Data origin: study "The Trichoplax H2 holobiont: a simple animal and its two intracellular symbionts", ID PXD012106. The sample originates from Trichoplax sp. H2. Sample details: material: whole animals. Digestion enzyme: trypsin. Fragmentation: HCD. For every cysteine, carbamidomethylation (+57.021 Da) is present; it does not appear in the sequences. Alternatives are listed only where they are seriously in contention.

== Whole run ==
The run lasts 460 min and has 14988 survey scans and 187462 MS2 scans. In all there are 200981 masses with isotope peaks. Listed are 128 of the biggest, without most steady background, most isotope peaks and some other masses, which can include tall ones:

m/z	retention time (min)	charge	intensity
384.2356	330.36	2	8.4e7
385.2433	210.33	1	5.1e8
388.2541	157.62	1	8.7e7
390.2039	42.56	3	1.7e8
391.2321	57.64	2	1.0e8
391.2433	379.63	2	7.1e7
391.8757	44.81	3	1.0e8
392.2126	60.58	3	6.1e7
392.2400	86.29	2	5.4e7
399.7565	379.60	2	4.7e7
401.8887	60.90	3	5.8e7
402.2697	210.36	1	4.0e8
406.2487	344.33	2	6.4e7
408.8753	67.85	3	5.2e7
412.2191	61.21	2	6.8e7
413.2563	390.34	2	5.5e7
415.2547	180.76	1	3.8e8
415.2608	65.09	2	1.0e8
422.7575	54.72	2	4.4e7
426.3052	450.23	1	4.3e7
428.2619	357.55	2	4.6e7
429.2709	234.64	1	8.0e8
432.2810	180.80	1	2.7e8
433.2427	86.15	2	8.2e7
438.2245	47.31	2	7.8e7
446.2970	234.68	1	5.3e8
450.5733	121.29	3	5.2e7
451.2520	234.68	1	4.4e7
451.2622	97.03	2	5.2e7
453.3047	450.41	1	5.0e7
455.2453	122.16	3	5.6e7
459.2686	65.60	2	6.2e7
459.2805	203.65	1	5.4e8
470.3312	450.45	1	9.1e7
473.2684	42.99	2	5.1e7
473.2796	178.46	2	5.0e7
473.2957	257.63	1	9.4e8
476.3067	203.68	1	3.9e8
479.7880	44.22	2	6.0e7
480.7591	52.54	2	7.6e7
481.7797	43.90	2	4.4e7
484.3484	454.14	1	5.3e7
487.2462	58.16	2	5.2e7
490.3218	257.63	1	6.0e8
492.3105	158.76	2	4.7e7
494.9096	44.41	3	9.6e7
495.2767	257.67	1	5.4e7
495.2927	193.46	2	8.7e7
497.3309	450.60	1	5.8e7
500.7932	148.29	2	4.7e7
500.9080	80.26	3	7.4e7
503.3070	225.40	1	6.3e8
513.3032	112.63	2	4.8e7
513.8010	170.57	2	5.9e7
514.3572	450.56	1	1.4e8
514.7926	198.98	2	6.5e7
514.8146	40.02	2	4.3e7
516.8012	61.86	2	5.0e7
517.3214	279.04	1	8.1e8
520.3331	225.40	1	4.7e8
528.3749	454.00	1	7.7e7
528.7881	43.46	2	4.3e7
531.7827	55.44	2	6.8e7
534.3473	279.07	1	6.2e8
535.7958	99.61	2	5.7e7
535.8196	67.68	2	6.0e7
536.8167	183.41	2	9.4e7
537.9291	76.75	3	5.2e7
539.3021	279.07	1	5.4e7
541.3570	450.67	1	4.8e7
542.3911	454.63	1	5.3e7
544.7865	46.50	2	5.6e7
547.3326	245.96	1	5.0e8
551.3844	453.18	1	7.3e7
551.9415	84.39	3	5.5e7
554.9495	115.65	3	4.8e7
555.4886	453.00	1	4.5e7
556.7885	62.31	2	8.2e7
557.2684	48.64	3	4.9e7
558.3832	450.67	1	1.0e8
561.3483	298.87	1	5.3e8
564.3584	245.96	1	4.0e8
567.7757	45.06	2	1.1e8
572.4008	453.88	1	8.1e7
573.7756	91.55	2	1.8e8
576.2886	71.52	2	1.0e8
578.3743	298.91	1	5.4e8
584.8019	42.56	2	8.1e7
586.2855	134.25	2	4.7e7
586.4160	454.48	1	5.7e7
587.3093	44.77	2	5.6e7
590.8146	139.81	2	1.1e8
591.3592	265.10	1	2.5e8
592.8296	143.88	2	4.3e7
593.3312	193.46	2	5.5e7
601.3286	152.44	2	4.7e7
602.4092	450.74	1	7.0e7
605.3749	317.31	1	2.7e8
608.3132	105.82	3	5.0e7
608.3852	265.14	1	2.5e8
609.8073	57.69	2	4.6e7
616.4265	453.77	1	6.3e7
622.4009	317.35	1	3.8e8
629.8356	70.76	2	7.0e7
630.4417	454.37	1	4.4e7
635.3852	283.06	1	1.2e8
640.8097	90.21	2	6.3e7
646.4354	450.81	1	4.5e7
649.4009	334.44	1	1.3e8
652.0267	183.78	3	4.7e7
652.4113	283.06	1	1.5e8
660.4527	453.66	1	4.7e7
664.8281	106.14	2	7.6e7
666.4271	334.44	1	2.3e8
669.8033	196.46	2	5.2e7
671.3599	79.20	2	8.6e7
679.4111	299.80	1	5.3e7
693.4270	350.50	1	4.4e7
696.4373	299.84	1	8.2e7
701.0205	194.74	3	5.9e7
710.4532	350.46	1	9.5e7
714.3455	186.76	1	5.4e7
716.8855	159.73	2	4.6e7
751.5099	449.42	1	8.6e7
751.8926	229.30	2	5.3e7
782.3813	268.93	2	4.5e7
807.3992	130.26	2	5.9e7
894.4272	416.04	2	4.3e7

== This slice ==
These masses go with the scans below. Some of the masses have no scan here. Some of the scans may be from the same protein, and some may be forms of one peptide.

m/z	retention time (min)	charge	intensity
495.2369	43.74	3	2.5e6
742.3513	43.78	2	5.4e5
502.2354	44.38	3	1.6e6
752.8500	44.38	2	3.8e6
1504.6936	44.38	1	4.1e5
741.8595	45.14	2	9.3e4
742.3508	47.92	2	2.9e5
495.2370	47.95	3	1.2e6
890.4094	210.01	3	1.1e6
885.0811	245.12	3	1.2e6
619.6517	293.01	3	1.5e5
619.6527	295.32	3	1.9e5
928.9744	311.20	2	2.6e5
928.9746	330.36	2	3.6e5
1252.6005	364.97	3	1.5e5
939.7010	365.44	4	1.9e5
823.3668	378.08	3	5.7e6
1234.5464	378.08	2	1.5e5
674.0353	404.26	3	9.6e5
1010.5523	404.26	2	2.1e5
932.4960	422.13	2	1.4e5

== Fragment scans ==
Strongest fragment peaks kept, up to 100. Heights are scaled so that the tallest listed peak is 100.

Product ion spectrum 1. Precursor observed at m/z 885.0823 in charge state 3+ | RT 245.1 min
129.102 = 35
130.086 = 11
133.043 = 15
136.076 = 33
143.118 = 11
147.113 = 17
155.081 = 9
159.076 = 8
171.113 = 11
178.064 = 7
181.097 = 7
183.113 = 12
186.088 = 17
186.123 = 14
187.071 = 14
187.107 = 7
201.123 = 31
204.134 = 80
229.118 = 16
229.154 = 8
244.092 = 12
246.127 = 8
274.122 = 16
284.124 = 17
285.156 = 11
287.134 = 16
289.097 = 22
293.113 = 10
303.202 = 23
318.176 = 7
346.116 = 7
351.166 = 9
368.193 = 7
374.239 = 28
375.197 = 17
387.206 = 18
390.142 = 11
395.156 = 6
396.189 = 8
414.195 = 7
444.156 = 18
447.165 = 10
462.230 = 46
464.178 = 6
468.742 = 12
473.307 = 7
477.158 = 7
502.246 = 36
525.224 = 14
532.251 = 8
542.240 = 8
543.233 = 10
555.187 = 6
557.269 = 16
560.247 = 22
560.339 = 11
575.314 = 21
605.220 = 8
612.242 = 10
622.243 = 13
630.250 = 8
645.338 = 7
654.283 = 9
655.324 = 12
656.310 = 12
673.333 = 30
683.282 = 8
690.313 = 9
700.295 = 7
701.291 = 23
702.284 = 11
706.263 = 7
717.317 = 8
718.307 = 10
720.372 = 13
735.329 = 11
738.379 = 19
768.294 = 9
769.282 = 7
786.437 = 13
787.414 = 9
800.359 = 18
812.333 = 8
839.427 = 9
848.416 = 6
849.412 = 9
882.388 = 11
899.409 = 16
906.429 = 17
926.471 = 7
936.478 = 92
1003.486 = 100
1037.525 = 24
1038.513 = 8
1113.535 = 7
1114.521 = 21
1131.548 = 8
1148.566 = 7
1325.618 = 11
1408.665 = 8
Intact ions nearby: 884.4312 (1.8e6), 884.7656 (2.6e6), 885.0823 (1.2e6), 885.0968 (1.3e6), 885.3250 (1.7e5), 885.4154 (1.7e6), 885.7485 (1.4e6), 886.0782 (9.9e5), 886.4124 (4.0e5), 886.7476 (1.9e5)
Fragment ions:
y1 147.113
y3 318.176
y4 375.197
y5 462.230
y6 575.314
y7 738.379
y8 839.427
y9 936.478
y9^2+ 468.742
y10 1037.525
y12 1325.618
b2 229.118
b4 414.195
b9 899.409
y1-18 129.102
y1-17 130.086
y7-18 720.372
y11-17 1148.566
b4-18 396.189
b5-18 525.224
b9-17 882.388
a2 201.123
internal-AGG 186.088
internal-GDA 244.092
internal-VAN 285.156
internal-CQT 390.142
internal-GMCQ 477.158
immonium C(cam) 133.043
immonium Y 136.076
Best match: EVANEGDALIAGGMCQTPTYLSGGNK
Confidence: very high
From: Hcy-binding domain-containing protein (TRIADDRAFT_63716, B3RR62, Trichoplax adhaerens)
Probably co-isolated: TGQCLIIGTYENGIQPGECSVAVGK, 3+, precursor 884.43. Ions: b2 159.076, y2 204.134, b3 287.134, y3 303.202, y4 374.239, b4 447.165, y5 473.307, b5 560.247, y6 560.339, b6 673.333, y8 849.412, y9 906.429, y10 1003.486, y11 1131.548

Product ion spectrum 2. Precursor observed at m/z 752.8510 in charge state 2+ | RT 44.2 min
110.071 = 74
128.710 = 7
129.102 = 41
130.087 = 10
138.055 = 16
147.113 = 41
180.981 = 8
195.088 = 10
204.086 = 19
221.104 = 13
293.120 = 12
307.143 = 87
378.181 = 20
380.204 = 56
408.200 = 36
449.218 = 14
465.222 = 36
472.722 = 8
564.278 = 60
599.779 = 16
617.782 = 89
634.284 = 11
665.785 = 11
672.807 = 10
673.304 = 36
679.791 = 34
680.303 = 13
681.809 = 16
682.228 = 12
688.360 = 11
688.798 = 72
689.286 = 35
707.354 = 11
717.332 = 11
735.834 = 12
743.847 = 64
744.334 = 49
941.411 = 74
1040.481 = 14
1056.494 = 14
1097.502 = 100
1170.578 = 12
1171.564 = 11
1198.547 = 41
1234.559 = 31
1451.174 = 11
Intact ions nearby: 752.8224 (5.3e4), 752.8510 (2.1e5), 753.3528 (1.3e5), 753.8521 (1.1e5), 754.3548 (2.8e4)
Fragment ions:
y1 147.113
y2 307.143
y3 378.181
y4 449.218
y9 941.411
y10 1040.481
y11 1097.502
y12 1234.559
y12^2+ 617.782
y13^2+ 681.809
y14^2+ 717.332
b4 408.200
b5 465.222
b11 1056.494
b13 1198.547
b13^2+ 599.779
b14^2+ 679.791
y1-18 129.102
y1-17 130.087
y13-18^2+ 672.807
y13-17^2+ 673.304
a4 380.204
p-18^2+ 743.847
p-17^2+ 744.334
internal-HG 195.088
immonium H 110.071
Best match: AAQHGVGAVNEAACK + a sodium ion in place of a proton (+21.982 Da) (site open)
Confidence: high
From: Hcy-binding domain-containing protein (TRIADDRAFT_63716, B3RR62, Trichoplax adhaerens)

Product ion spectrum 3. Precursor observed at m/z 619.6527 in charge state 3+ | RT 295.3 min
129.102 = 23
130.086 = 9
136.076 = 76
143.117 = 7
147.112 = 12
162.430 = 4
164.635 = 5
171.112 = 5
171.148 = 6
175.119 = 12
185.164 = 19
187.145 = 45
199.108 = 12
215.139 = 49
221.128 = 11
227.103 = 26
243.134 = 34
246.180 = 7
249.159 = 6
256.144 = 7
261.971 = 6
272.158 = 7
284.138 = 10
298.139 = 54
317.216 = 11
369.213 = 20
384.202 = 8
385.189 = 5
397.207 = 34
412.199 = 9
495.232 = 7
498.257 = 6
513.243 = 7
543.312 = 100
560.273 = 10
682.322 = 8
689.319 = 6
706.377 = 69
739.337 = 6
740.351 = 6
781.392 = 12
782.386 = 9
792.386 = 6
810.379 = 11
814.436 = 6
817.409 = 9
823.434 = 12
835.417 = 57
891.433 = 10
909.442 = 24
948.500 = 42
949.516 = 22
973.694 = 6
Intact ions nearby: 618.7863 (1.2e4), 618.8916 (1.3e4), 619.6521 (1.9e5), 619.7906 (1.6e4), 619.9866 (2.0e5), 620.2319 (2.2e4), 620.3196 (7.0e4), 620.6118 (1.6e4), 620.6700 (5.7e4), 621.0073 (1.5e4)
Fragment ions:
y1 147.112
y2 246.180
y3 317.216
y5 543.312
y5^2+ 272.158
y6 706.377
y7 835.417
y8 948.500
b4 412.199
b5 513.243
b7 739.337
b8 810.379
b9 909.442
y1-18 129.102
y1-17 130.086
y7-18 817.409
b5-18 495.232
b9-18 891.433
a4 384.202
a8 782.386
internal-AV-28 143.117
internal-AV 171.112
internal-TP 199.108
internal-IE-28 215.139
internal-PE 227.103
internal-IE 243.134
internal-PW-28 256.144
internal-PW 284.138
internal-PEA 298.139
internal-PWT 385.189
internal-PEAV 397.207
immonium Y 136.076
Best match: AGPWTPEAVIEYPEAVK
Confidence: very high
From: Hcy-binding domain-containing protein (TRIADDRAFT_63716, B3RR62, Trichoplax adhaerens)

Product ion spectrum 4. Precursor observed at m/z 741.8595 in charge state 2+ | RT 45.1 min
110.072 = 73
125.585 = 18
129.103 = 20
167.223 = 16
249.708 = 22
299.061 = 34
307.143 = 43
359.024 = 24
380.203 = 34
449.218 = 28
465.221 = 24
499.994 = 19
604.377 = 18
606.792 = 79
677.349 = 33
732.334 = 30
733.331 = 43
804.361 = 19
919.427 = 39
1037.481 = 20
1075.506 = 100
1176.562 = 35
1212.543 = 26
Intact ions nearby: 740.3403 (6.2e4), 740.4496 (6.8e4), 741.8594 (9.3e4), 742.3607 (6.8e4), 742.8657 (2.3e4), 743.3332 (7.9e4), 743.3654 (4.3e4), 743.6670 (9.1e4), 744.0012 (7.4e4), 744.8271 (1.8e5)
Relative to scan 2, the neutral mass is about 21.98 Da lighter. The peaks in common include scan 2's b5, y2 and y4. Shifted by that mass, divided by the ion's charge: scan 2's b13 to 1176.562, y9 to 919.427, y11 to 1075.506, y12^2+ to 606.792.
Fragment ions:
y2 307.143
y4 449.218
y9 919.427
y11 1075.506
y12^2+ 606.792
b5 465.221
b13 1176.562
y1-18 129.103
immonium H 110.072
Best match: AAQHGVGAVNEAACK
Confidence: high
From: Hcy-binding domain-containing protein (TRIADDRAFT_63716, B3RR62, Trichoplax adhaerens)

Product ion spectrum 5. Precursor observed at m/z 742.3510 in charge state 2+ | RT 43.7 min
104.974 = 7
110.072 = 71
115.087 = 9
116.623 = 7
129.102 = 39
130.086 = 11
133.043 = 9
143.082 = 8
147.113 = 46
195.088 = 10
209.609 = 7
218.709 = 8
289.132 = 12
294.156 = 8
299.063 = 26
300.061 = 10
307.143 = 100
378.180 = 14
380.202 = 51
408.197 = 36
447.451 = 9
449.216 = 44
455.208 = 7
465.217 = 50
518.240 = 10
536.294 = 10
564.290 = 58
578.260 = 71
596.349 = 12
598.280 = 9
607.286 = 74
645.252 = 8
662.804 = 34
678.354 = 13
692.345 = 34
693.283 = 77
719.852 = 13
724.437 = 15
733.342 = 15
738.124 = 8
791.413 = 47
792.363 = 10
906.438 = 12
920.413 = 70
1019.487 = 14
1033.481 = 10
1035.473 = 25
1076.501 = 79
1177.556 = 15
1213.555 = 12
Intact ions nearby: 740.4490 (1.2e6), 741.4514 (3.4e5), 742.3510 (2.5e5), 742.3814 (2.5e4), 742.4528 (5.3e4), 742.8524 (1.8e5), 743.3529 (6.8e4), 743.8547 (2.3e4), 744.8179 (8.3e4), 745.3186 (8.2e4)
Relative to scan 4, this peptide measures about 0.98 Da heavier. Shared peaks include scan 4's b5, y2 and y4. Shifted by that mass, divided by the ion's charge: scan 4's b13 to 1177.556, y9 to 920.413, y11 to 1076.501, y12^2+ to 607.286.
Fragment ions:
y1 147.113
y2 307.143
y3 378.180
y4 449.216
y5 578.260
y6 693.283
y7 792.363
y9 920.413
y10 1019.487
y11 1076.501
y12 1213.555
y12^2+ 607.286
b2 143.082
b4 408.197
b5 465.217
b6 564.290
b8 692.345
b9 791.413
b10 906.438
b11 1035.473
b11^2+ 518.240
b13 1177.556
y1-18 129.102
y1-17 130.086
y2-18 289.132
y12-18^2+ 598.280
y13-17^2+ 662.804
a2 115.087
a4 380.202
a6 536.294
p-18^2+ 733.342
internal-HG 195.088
internal-HGV 294.156
immonium H 110.072
immonium C(cam) 133.043
Best match: AAQHGVGAVN[+0.9840]EAACK
Confidence: very high
From: Hcy-binding domain-containing protein (TRIADDRAFT_63716, B3RR62, Trichoplax adhaerens)

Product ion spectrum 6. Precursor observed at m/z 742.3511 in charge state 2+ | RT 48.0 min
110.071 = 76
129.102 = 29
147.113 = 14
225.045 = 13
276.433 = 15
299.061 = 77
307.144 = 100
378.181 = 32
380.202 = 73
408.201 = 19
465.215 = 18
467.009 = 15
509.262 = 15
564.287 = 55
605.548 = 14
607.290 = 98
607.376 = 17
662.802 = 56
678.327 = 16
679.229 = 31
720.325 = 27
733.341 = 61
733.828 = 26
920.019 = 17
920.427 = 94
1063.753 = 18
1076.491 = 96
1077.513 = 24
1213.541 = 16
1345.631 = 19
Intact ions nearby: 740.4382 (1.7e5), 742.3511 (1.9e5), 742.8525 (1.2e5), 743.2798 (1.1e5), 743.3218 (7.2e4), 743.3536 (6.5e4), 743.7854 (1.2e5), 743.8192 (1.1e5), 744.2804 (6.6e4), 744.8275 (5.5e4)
The same precursor as scan 5, but 4 min later. Recurring here: scan 5's b6, y1, y2, y3, y9, y11, y12 and y12^2+.
Fragment ions:
y1 147.113
y2 307.144
y3 378.181
y9 920.427
y11 1076.491
y12 1213.541
y12^2+ 607.290
b4 408.201
b5 465.215
b6 564.287
y1-18 129.102
y13-17^2+ 662.802
a4 380.202
p-18^2+ 733.341
p-17^2+ 733.828
immonium H 110.071
Best match: AAQHGVGAVN[+0.9840]EAACK
Confidence: high
From: Hcy-binding domain-containing protein (TRIADDRAFT_63716, B3RR62, Trichoplax adhaerens)

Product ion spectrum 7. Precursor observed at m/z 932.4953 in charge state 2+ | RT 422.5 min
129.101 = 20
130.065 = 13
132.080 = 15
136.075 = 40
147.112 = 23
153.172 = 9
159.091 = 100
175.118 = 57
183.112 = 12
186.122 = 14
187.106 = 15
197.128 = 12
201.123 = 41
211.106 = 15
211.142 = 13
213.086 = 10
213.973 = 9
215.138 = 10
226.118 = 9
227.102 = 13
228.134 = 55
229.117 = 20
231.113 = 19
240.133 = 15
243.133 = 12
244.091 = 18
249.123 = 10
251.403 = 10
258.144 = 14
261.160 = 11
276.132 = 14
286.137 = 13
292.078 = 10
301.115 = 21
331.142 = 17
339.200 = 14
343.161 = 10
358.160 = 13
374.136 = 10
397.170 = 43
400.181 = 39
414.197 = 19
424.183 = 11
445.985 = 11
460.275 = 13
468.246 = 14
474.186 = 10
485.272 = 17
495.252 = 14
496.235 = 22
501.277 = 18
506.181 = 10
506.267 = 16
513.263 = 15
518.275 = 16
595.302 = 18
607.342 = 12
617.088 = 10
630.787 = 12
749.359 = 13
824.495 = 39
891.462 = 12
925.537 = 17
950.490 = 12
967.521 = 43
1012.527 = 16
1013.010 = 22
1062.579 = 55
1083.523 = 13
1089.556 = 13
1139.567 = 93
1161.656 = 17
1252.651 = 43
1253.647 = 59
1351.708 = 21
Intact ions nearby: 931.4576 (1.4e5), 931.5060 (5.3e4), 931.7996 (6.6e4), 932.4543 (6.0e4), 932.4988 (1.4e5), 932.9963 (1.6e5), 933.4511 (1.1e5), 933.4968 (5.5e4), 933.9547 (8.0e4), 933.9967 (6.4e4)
Fragment ions:
y1 147.112
y4 460.275
y5 607.342
y9 967.521
y11 1139.567
y12 1252.651
b2 228.134
b4 414.197
b5 513.263
y1-18 129.101
y2-18 258.144
y9-17 950.490
b2-17 211.106
b4-17 397.170
b5-18 495.252
b5-17 496.235
b6-17 595.302
a5 485.272
internal-EGV 286.137
internal-NEG 301.115
internal-IGDG 343.161
internal-NEGV 400.181
y12 M+1 1253.647
Best match: LNEGVVIGDGGFVFALEK
Confidence: very high
From: Hcy-binding domain-containing protein (TRIADDRAFT_63716, B3RR62, Trichoplax adhaerens)

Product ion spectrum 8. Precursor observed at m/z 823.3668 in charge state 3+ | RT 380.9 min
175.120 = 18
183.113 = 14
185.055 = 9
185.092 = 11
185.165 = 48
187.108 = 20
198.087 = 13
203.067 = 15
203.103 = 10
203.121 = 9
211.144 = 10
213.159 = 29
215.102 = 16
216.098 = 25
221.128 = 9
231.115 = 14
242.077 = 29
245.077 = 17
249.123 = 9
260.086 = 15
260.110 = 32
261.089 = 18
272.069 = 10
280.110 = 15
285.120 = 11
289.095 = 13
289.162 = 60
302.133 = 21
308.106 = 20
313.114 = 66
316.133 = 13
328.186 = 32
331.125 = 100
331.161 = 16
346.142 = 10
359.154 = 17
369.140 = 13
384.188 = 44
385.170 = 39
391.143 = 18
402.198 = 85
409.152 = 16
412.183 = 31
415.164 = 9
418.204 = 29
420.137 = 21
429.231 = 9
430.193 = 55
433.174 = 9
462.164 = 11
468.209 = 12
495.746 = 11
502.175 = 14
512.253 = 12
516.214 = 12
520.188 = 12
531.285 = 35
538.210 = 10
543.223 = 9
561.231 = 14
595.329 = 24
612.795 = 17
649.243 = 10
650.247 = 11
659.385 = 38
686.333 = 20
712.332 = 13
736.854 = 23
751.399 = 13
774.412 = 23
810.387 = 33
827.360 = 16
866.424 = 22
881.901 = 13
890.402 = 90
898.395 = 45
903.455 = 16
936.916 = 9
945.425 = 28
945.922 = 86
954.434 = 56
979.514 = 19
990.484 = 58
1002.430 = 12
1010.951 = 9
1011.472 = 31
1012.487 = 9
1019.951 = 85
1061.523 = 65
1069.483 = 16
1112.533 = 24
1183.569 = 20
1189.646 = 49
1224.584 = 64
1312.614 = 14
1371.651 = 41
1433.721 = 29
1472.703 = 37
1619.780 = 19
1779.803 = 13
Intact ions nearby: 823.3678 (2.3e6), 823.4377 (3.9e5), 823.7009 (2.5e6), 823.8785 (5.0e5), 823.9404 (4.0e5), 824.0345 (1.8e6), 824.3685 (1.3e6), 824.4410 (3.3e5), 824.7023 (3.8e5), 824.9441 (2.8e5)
Fragment ions:
y1 175.120
y2 289.162
y3 418.204
y4 531.285
y5 659.385
y6 774.412
y7 903.455
y8 990.484
y8^2+ 495.746
y9 1061.523
y10 1224.584
y10^2+ 612.795
y11 1371.651
y11^2+ 686.333
y12 1472.703
y12^2+ 736.854
y13 1619.780
y13^2+ 810.387
y14 1779.803
y14^2+ 890.402
y15^2+ 954.434
y16^2+ 1019.951
y17^2+ 1069.483
b3 216.098
b4 331.125
b5 430.193
b6 561.231
y15-18^2+ 945.425
y15-17^2+ 945.922
y16-18^2+ 1010.951
b3-18 198.087
b4-18 313.114
b5-18 412.183
b6-18 543.223
a5 402.198
internal-SD-18 185.055
internal-DV-28 187.108
internal-SD 203.067
internal-VM-28 203.121
internal-DV 215.102
internal-FT-28 221.128
internal-VM 231.115
internal-GSD-18 242.077
internal-ED 245.077
internal-FT 249.123
internal-GSD 260.086
internal-CF-28 280.110
internal-QC 289.095
internal-SDV 302.133
internal-CF 308.106
internal-DVM 346.142
internal-GSDV 359.154
internal-CFT-18 391.143
internal-CFT 409.152
internal-MQC 420.137
internal-SDVM 433.174
Best match: AGSDVMQCFTFYASEDKLENR
Confidence: very high
From: Hcy-binding domain-containing protein (TRIADDRAFT_63716, B3RR62, Trichoplax adhaerens)
Probably co-isolated: IVDEPLLDSAIDFAK, 2+, precursor 823.44. Ions: b2 213.159, b3 328.186, y7 751.399, y8 866.424, y9 979.514, y11 1189.646, y13 1433.721

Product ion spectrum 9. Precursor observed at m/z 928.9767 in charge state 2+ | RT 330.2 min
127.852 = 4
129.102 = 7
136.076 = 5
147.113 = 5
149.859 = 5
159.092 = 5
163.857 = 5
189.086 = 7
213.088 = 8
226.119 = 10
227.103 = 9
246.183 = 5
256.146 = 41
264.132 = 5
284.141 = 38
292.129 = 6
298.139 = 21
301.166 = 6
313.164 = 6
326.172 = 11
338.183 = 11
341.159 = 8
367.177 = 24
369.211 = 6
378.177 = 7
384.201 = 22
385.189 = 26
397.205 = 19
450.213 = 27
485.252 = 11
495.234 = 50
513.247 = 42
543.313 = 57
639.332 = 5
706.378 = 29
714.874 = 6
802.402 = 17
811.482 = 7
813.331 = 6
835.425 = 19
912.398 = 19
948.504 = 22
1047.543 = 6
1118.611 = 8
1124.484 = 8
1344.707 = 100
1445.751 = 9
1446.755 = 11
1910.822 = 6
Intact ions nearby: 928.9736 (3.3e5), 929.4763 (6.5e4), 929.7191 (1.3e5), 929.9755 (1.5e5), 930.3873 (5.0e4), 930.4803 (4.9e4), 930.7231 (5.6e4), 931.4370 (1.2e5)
The same neutral mass as scan 3, in a different charge state, but 35 min later. The peaks in common include that scan's b5, y1, y2, y5, y6, y7 and y8.
Fragment ions:
y1 147.113
y2 246.183
y5 543.313
y6 706.378
y7 835.425
y8 948.504
y10 1118.611
y12 1344.707
y13 1445.751
b3 226.119
b5 513.247
y1-18 129.102
y13-17^2+ 714.874
b5-18 495.234
a5 485.252
internal-PE 227.103
internal-PW-28 256.146
internal-PW 284.141
internal-PEA 298.139
internal-GPW 341.159
internal-PWT-18 367.177
internal-PWT 385.189
internal-PEAVIE 639.332
immonium Y 136.076
immonium W 159.092
y13 M+1 1446.755
Best match: AGPWTPEAVIEYPEAVK
Confidence: very high
From: Hcy-binding domain-containing protein (TRIADDRAFT_63716, B3RR62, Trichoplax adhaerens)

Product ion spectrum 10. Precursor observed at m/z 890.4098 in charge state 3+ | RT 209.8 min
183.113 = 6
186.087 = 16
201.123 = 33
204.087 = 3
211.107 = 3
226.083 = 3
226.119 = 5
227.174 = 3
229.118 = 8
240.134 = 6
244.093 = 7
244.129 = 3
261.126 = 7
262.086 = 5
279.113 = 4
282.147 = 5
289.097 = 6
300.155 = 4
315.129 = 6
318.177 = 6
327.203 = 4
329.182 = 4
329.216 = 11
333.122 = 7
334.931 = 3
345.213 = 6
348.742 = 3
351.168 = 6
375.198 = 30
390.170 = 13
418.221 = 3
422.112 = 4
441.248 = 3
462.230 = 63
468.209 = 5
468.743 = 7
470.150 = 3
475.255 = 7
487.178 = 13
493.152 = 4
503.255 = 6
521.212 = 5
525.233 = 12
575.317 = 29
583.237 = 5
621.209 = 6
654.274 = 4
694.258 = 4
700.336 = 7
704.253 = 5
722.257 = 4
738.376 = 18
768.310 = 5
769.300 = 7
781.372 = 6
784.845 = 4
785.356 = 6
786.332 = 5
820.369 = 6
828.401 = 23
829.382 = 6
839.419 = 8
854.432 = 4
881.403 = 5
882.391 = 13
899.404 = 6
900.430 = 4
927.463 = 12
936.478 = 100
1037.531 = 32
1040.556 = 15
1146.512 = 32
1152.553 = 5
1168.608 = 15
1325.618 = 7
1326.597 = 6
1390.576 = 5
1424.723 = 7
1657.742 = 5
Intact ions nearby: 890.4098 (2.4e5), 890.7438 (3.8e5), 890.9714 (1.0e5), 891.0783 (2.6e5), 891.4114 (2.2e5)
Relative to scan 1, this peptide measures about 15.98 Da heavier. Recurring here: that scan's y5, y6, y7, y8, y9, y9^2+, y10 and y12.
Fragment ions:
y3 318.177
y4 375.198
y5 462.230
y6 575.317
y7 738.376
y8 839.419
y9 936.478
y9^2+ 468.743
y10 1037.531
y12 1325.618
y16 1657.742
y16^2+ 829.382
b2 229.118
b3 300.155
b8 786.332
b9 899.404
y2-17 244.129
y15-18^2+ 784.845
y16-18^2+ 820.369
b2-18 211.107
b3-18 282.147
b5-18 525.233
b6-17 583.237
b8-18 768.310
b8-17 769.300
b9-18 881.403
b9-17 882.391
b14-18 1326.597
a2 201.123
internal-AN 186.087
internal-NE-18 226.083
internal-LI 227.174
internal-NE 244.093
internal-GGM[+15.9949] 262.086
internal-CQ 289.097
internal-ANE 315.129
internal-AGGM[+15.9949] 333.122
internal-PTYL 475.255
internal-GM[+15.9949]CQ 493.152
Best match: EVANEGDALIAGGM[+15.9949]CQTPTYLSGGNK
Confidence: very high
From: Hcy-binding domain-containing protein (TRIADDRAFT_63716, B3RR62, Trichoplax adhaerens)
Probably co-isolated: LSGVQQQLVQFNTYR, 2+, precursor 890.97. Ions: y5 700.336, y6 828.401, y7 927.463, y8 1040.556, y9 1168.608, y11 1424.723

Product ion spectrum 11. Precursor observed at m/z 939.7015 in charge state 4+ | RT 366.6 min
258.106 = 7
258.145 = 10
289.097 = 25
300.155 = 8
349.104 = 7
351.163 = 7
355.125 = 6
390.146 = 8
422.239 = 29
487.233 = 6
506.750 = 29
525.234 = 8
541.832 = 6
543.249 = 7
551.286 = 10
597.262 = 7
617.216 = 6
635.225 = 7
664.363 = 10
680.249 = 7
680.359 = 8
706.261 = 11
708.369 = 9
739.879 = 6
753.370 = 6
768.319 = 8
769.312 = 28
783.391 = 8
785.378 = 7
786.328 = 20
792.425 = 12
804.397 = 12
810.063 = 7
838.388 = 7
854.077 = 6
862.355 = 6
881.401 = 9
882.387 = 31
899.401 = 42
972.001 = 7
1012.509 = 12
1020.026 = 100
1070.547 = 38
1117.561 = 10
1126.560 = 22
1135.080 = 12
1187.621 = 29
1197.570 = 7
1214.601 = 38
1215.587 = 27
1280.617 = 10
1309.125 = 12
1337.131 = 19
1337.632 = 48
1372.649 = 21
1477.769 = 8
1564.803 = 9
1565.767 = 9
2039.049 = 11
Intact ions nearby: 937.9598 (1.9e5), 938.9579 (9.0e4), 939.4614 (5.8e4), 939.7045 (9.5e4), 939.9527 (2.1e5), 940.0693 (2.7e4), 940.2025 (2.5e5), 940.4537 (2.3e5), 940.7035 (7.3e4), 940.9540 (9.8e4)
Compared with scan 1, the neutral mass is about 1102.55 Da heavier. Recurring here: scan 1's b9. Shifted by that mass, divided by the ion's charge: scan 1's y4 to 1477.769 (y13 here), y5 to 1564.803 (y14 here), y9 to 2039.049 (y18 here), y9^2+ to 1020.026 (y18^2+ here).
Fragment ions:
y3 422.239
y4 551.286
y5 664.363
y6 792.425
y13 1477.769
y14 1564.803
y18 2039.049
y18^2+ 1020.026
y18^3+ 680.359
y19^2+ 1070.547
y21^2+ 1214.601
y21^3+ 810.063
y24^2+ 1337.131
y25^2+ 1372.649
b3 300.155
b5 543.249
b8 786.328
b9 899.401
b10 1012.509
b13 1197.570
y2-17 258.145
b5-18 525.234
b8-18 768.319
b8-17 769.312
b9-18 881.401
b9-17 882.387
b26-18^2+ 1309.125
internal-CQ 289.097
internal-CQT 390.146
y24^2+ M+1 1337.632
Best match: EVANEGDALIAGGMCQTPTYLSGGNKETVQIEFQK
Confidence: high
From: Hcy-binding domain-containing protein (TRIADDRAFT_63716, B3RR62, Trichoplax adhaerens)

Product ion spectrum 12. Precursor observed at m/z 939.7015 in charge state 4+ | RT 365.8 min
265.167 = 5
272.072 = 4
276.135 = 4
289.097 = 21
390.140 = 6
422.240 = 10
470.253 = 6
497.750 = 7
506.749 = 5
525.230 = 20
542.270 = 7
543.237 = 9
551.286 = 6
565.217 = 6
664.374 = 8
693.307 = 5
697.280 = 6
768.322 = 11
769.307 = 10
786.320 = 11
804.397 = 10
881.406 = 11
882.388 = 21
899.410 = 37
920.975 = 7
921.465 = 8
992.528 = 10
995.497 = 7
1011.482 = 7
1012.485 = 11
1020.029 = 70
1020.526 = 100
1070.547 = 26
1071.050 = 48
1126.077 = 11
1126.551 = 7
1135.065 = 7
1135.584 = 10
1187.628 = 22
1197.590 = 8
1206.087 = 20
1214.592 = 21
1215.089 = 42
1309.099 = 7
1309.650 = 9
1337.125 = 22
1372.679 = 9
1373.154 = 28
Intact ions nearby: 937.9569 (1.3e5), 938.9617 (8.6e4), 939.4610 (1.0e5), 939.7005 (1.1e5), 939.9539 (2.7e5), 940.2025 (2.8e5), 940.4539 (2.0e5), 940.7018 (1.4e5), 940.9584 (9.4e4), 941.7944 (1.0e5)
The same precursor as scan 11. Recurring here: that scan's y3, y4, y5, y18^2+, y19^2+, y21^2+, y24^2+ and y25^2+.
Fragment ions:
y3 422.240
y4 551.286
y5 664.374
y8 992.528
y16^2+ 920.975
y18^2+ 1020.029
y19^2+ 1070.547
y21^2+ 1214.592
y24^2+ 1337.125
y25^2+ 1372.679
b5 543.237
b8 786.320
b9 899.410
b10 1012.485
b13 1197.590
y20-17^2+ 1126.077
y21-17^2+ 1206.087
b5-18 525.230
b7-18 697.280
b8-18 768.322
b8-17 769.307
b9-18 881.406
b9-17 882.388
b26-18^2+ 1309.099
internal-FQ 276.135
internal-CQ 289.097
y18^2+ M+1 1020.526
y19^2+ M+1 1071.050
y21^2+ M+1 1215.089
Best match: EVANEGDALIAGGMCQTPTYLSGGNKETVQIEFQK
Confidence: high
From: Hcy-binding domain-containing protein (TRIADDRAFT_63716, B3RR62, Trichoplax adhaerens)

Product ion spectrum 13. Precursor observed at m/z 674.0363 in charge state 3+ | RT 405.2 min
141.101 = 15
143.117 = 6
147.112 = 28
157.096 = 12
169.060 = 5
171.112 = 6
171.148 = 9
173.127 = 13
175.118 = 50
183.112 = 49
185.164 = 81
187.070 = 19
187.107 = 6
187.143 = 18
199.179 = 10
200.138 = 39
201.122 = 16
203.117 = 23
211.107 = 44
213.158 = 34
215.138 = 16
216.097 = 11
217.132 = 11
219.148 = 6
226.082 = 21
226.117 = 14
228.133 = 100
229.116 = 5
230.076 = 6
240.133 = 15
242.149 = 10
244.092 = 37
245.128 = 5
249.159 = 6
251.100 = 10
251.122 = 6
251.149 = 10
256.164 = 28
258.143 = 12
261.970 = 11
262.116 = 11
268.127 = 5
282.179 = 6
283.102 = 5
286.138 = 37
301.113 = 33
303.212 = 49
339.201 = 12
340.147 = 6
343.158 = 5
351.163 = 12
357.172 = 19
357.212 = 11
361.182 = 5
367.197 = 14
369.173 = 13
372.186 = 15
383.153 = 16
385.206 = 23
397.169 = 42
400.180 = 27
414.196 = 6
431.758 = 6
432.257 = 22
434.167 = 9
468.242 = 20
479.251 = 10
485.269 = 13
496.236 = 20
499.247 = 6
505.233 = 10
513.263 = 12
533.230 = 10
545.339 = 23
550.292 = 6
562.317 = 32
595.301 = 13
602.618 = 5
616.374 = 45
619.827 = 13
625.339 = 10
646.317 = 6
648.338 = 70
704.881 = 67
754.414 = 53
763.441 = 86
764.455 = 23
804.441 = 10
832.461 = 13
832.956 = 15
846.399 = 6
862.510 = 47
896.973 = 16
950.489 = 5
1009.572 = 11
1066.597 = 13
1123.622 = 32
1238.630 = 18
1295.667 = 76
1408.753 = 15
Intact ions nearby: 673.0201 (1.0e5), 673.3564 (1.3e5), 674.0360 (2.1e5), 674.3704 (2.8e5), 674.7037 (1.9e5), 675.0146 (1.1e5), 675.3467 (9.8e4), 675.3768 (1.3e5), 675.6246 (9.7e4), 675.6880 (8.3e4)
Against scan 7, this peptide measures about 156.11 Da heavier. The peaks in common include that scan's b2, b4 and b5. Shifted by that mass: that scan's y4 to 616.374 (y5 here), y5 to 763.441 (y6 here), y9 to 1123.622 (y10 here), y11 to 1295.667 (y12 here), y12 to 1408.753 (y13 here).
Fragment ions:
y1 175.118
y2 303.212
y3 432.257
y4 545.339
y5 616.374
y6 763.441
y7 862.510
y7^2+ 431.758
y8 1009.572
y9 1066.597
y10 1123.622
y10^2+ 562.317
y11^2+ 619.827
y12 1295.667
y12^2+ 648.338
y13 1408.753
y13^2+ 704.881
y14^2+ 754.414
y16^2+ 832.461
y17^2+ 896.973
b2 228.133
b3 357.172
b4 414.196
b5 513.263
b2-17 211.107
b3-17 340.147
b4-17 397.169
b5-17 496.236
b6-17 595.301
a2 200.138
a5 485.269
internal-IG-28 143.117
internal-GV 157.096
internal-EG-18 169.060
internal-IG 171.112
internal-VI-28 185.164
internal-EG 187.070
internal-VI 213.158
internal-NE-28 216.097
internal-NE-18 226.082
internal-GDG 230.076
internal-EK-18 240.133
internal-NE 244.092
internal-GVV 256.164
internal-EK 258.143
internal-GGF 262.116
internal-EGV-18 268.127
internal-NEG-18 283.102
internal-EGV 286.138
internal-NEG 301.113
internal-IGDG 343.158
internal-GGFV 361.182
internal-EGVV 385.206
internal-NEGV 400.180
y16^2+ M+1 832.956
Best match: LNEGVVIGDGGFVFALEKR
Confidence: very high
From: Hcy-binding domain-containing protein (TRIADDRAFT_63716, B3RR62, Trichoplax adhaerens)

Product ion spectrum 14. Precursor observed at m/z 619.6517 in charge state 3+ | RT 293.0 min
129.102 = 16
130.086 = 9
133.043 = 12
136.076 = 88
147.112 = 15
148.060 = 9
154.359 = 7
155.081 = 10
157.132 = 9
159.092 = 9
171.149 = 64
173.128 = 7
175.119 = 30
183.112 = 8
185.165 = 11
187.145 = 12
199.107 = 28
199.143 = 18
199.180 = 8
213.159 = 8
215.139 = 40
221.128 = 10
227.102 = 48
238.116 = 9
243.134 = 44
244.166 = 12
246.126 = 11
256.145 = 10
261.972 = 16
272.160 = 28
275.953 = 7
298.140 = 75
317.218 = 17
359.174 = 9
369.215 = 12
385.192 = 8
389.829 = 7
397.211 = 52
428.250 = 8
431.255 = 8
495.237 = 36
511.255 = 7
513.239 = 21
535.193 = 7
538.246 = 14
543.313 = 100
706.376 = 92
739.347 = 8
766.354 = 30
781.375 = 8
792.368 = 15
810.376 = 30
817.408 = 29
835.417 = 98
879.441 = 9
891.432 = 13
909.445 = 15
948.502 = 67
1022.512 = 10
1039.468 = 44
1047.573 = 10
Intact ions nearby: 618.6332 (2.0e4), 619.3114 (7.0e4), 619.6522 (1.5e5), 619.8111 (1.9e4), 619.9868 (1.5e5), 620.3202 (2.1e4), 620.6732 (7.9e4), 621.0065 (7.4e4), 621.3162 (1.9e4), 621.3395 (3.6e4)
The same precursor as scan 3, but 2 min earlier. The peaks in common include scan 3's b9, y1, y3, y5, y5^2+, y6, y7 and y8.
Fragment ions:
y1 147.112
y3 317.218
y5 543.313
y5^2+ 272.160
y6 706.376
y7 835.417
y8 948.502
y9 1047.573
b7 739.347
b8 810.376
b9 909.445
y1-18 129.102
y1-17 130.086
y4-18 428.250
y7-18 817.408
b5-18 495.237
b8-18 792.368
b9-18 891.432
internal-GP 155.081
internal-VI-28 185.165
internal-TP 199.107
internal-VI 213.159
internal-IE-28 215.139
internal-PE 227.102
internal-IE 243.134
internal-PEA 298.140
internal-PEAV 397.211
immonium Y 136.076
immonium W 159.092
Best match: AGPWTPEAVIEYPEAVK
Confidence: very high
From: Hcy-binding domain-containing protein (TRIADDRAFT_63716, B3RR62, Trichoplax adhaerens)

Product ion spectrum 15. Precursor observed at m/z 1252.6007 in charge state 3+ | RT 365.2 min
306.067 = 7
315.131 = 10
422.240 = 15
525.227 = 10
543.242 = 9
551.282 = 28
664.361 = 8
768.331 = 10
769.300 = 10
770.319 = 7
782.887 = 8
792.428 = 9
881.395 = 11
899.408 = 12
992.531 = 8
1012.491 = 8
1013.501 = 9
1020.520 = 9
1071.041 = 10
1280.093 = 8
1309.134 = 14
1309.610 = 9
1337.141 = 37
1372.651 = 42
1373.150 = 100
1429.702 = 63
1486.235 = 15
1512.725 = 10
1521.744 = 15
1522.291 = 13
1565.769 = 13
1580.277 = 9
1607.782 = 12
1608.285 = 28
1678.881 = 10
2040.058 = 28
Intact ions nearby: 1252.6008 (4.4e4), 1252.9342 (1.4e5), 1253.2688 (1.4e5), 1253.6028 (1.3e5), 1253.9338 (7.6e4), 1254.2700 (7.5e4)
Same neutral mass as scan 11, at another charge. Recurring here: that scan's b9, b10, y3, y4, y5, y6, y24^2+ and y25^2+.
Fragment ions:
y3 422.240
y4 551.282
y5 664.361
y6 792.428
y8 992.531
y14^2+ 782.887
y22^2+ 1280.093
y24^2+ 1337.141
y25^2+ 1372.651
b5 543.242
b9 899.408
b10 1012.491
y28-17^2+ 1512.725
b5-18 525.227
b8-18 768.331
b8-17 769.300
b9-18 881.395
b26-17^2+ 1309.610
internal-ANE 315.131
b10 M+1 1013.501
y25^2+ M+1 1373.150
Best match: EVANEGDALIAGGMCQTPTYLSGGNKETVQIEFQK
Confidence: high
From: Hcy-binding domain-containing protein (TRIADDRAFT_63716, B3RR62, Trichoplax adhaerens)

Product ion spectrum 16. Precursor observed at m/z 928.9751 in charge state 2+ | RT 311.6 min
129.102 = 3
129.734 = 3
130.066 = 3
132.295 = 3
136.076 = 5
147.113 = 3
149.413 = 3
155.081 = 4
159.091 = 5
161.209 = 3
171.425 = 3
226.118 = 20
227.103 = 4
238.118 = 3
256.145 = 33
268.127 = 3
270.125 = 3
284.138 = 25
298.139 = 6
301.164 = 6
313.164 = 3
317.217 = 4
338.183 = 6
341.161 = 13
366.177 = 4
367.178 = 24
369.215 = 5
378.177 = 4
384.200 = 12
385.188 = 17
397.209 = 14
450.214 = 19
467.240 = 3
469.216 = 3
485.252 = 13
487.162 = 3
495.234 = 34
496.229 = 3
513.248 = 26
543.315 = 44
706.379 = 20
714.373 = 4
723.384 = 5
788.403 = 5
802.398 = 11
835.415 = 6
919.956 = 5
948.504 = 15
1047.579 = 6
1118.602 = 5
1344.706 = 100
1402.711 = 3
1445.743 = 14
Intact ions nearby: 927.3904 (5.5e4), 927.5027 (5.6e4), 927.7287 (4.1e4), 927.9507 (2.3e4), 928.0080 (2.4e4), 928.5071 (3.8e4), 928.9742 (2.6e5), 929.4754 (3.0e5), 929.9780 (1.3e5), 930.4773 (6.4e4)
The same neutral mass as scan 3, at another charge, but 16 min later. Recurring here: scan 3's b5, y1, y3, y5, y6, y7 and y8.
Fragment ions:
y1 147.113
y3 317.217
y5 543.315
y6 706.379
y7 835.415
y8 948.504
y9 1047.579
y10 1118.602
y12 1344.706
y13 1445.743
y13^2+ 723.384
b3 226.118
b5 513.248
y1-18 129.102
y13-18^2+ 714.373
b5-18 495.234
a5 485.252
p-18^2+ 919.956
internal-GP 155.081
internal-PE 227.103
internal-PW-28 256.145
internal-PW 284.138
internal-PEA 298.139
internal-GPW 341.161
internal-PWT-18 367.178
internal-PWT 385.188
internal-PEAV 397.209
immonium Y 136.076
immonium W 159.091
Best match: AGPWTPEAVIEYPEAVK
Confidence: very high
From: Hcy-binding domain-containing protein (TRIADDRAFT_63716, B3RR62, Trichoplax adhaerens)

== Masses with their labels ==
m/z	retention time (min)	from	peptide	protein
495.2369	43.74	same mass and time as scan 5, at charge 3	AAQHGVGAVN[+0.9840]EAACK	Hcy-binding domain-containing protein (B3RR62)
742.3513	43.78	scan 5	AAQHGVGAVN[+0.9840]EAACK	Hcy-binding domain-containing protein (B3RR62)
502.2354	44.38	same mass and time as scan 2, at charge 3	AAQHGVGAVNEAACK with a sodium ion in place of a proton (+21.982 Da) (unlocalised)	Hcy-binding domain-containing protein (B3RR62)
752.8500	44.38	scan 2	AAQHGVGAVNEAACK, carrying a sodium ion in place of a proton (+21.982 Da) at an undetermined site	Hcy-binding domain-containing protein (B3RR62)
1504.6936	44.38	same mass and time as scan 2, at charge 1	AAQHGVGAVNEAACK, carrying a sodium ion in place of a proton (+21.982 Da) at an undetermined site	Hcy-binding domain-containing protein (B3RR62)
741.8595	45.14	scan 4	AAQHGVGAVNEAACK	Hcy-binding domain-containing protein (B3RR62)
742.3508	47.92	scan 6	AAQHGVGAVN[+0.9840]EAACK	Hcy-binding domain-containing protein (B3RR62)
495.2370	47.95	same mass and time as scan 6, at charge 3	AAQHGVGAVN[+0.9840]EAACK	Hcy-binding domain-containing protein (B3RR62)
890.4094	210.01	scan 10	EVANEGDALIAGGM[+15.9949]CQTPTYLSGGNK	Hcy-binding domain-containing protein (B3RR62)
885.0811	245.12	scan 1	EVANEGDALIAGGMCQTPTYLSGGNK	Hcy-binding domain-containing protein (B3RR62)
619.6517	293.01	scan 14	AGPWTPEAVIEYPEAVK	Hcy-binding domain-containing protein (B3RR62)
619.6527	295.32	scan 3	AGPWTPEAVIEYPEAVK	Hcy-binding domain-containing protein (B3RR62)
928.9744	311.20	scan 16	AGPWTPEAVIEYPEAVK	Hcy-binding domain-containing protein (B3RR62)
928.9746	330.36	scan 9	AGPWTPEAVIEYPEAVK	Hcy-binding domain-containing protein (B3RR62)
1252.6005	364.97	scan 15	EVANEGDALIAGGMCQTPTYLSGGNKETVQIEFQK	Hcy-binding domain-containing protein (B3RR62)
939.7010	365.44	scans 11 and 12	EVANEGDALIAGGMCQTPTYLSGGNKETVQIEFQK	Hcy-binding domain-containing protein (B3RR62)
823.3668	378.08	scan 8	AGSDVMQCFTFYASEDKLENR	Hcy-binding domain-containing protein (B3RR62)
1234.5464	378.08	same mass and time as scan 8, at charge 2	AGSDVMQCFTFYASEDKLENR	Hcy-binding domain-containing protein (B3RR62)
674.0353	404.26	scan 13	LNEGVVIGDGGFVFALEKR	Hcy-binding domain-containing protein (B3RR62)
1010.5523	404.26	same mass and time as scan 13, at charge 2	LNEGVVIGDGGFVFALEKR	Hcy-binding domain-containing protein (B3RR62)
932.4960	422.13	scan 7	LNEGVVIGDGGFVFALEK	Hcy-binding domain-containing protein (B3RR62)

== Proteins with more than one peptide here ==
- Scans 1, 2, 3, 4, 5, 6, 7, 8, 9, 10, 11, 12, 13, 14, 15 and 16: 7 peptides of Hcy-binding domain-containing protein (TRIADDRAFT_63716, B3RR62, Trichoplax adhaerens). These scans cover residues 59-77, 82-98, 107-127, 131-145 and 149-183 of its 441 residues.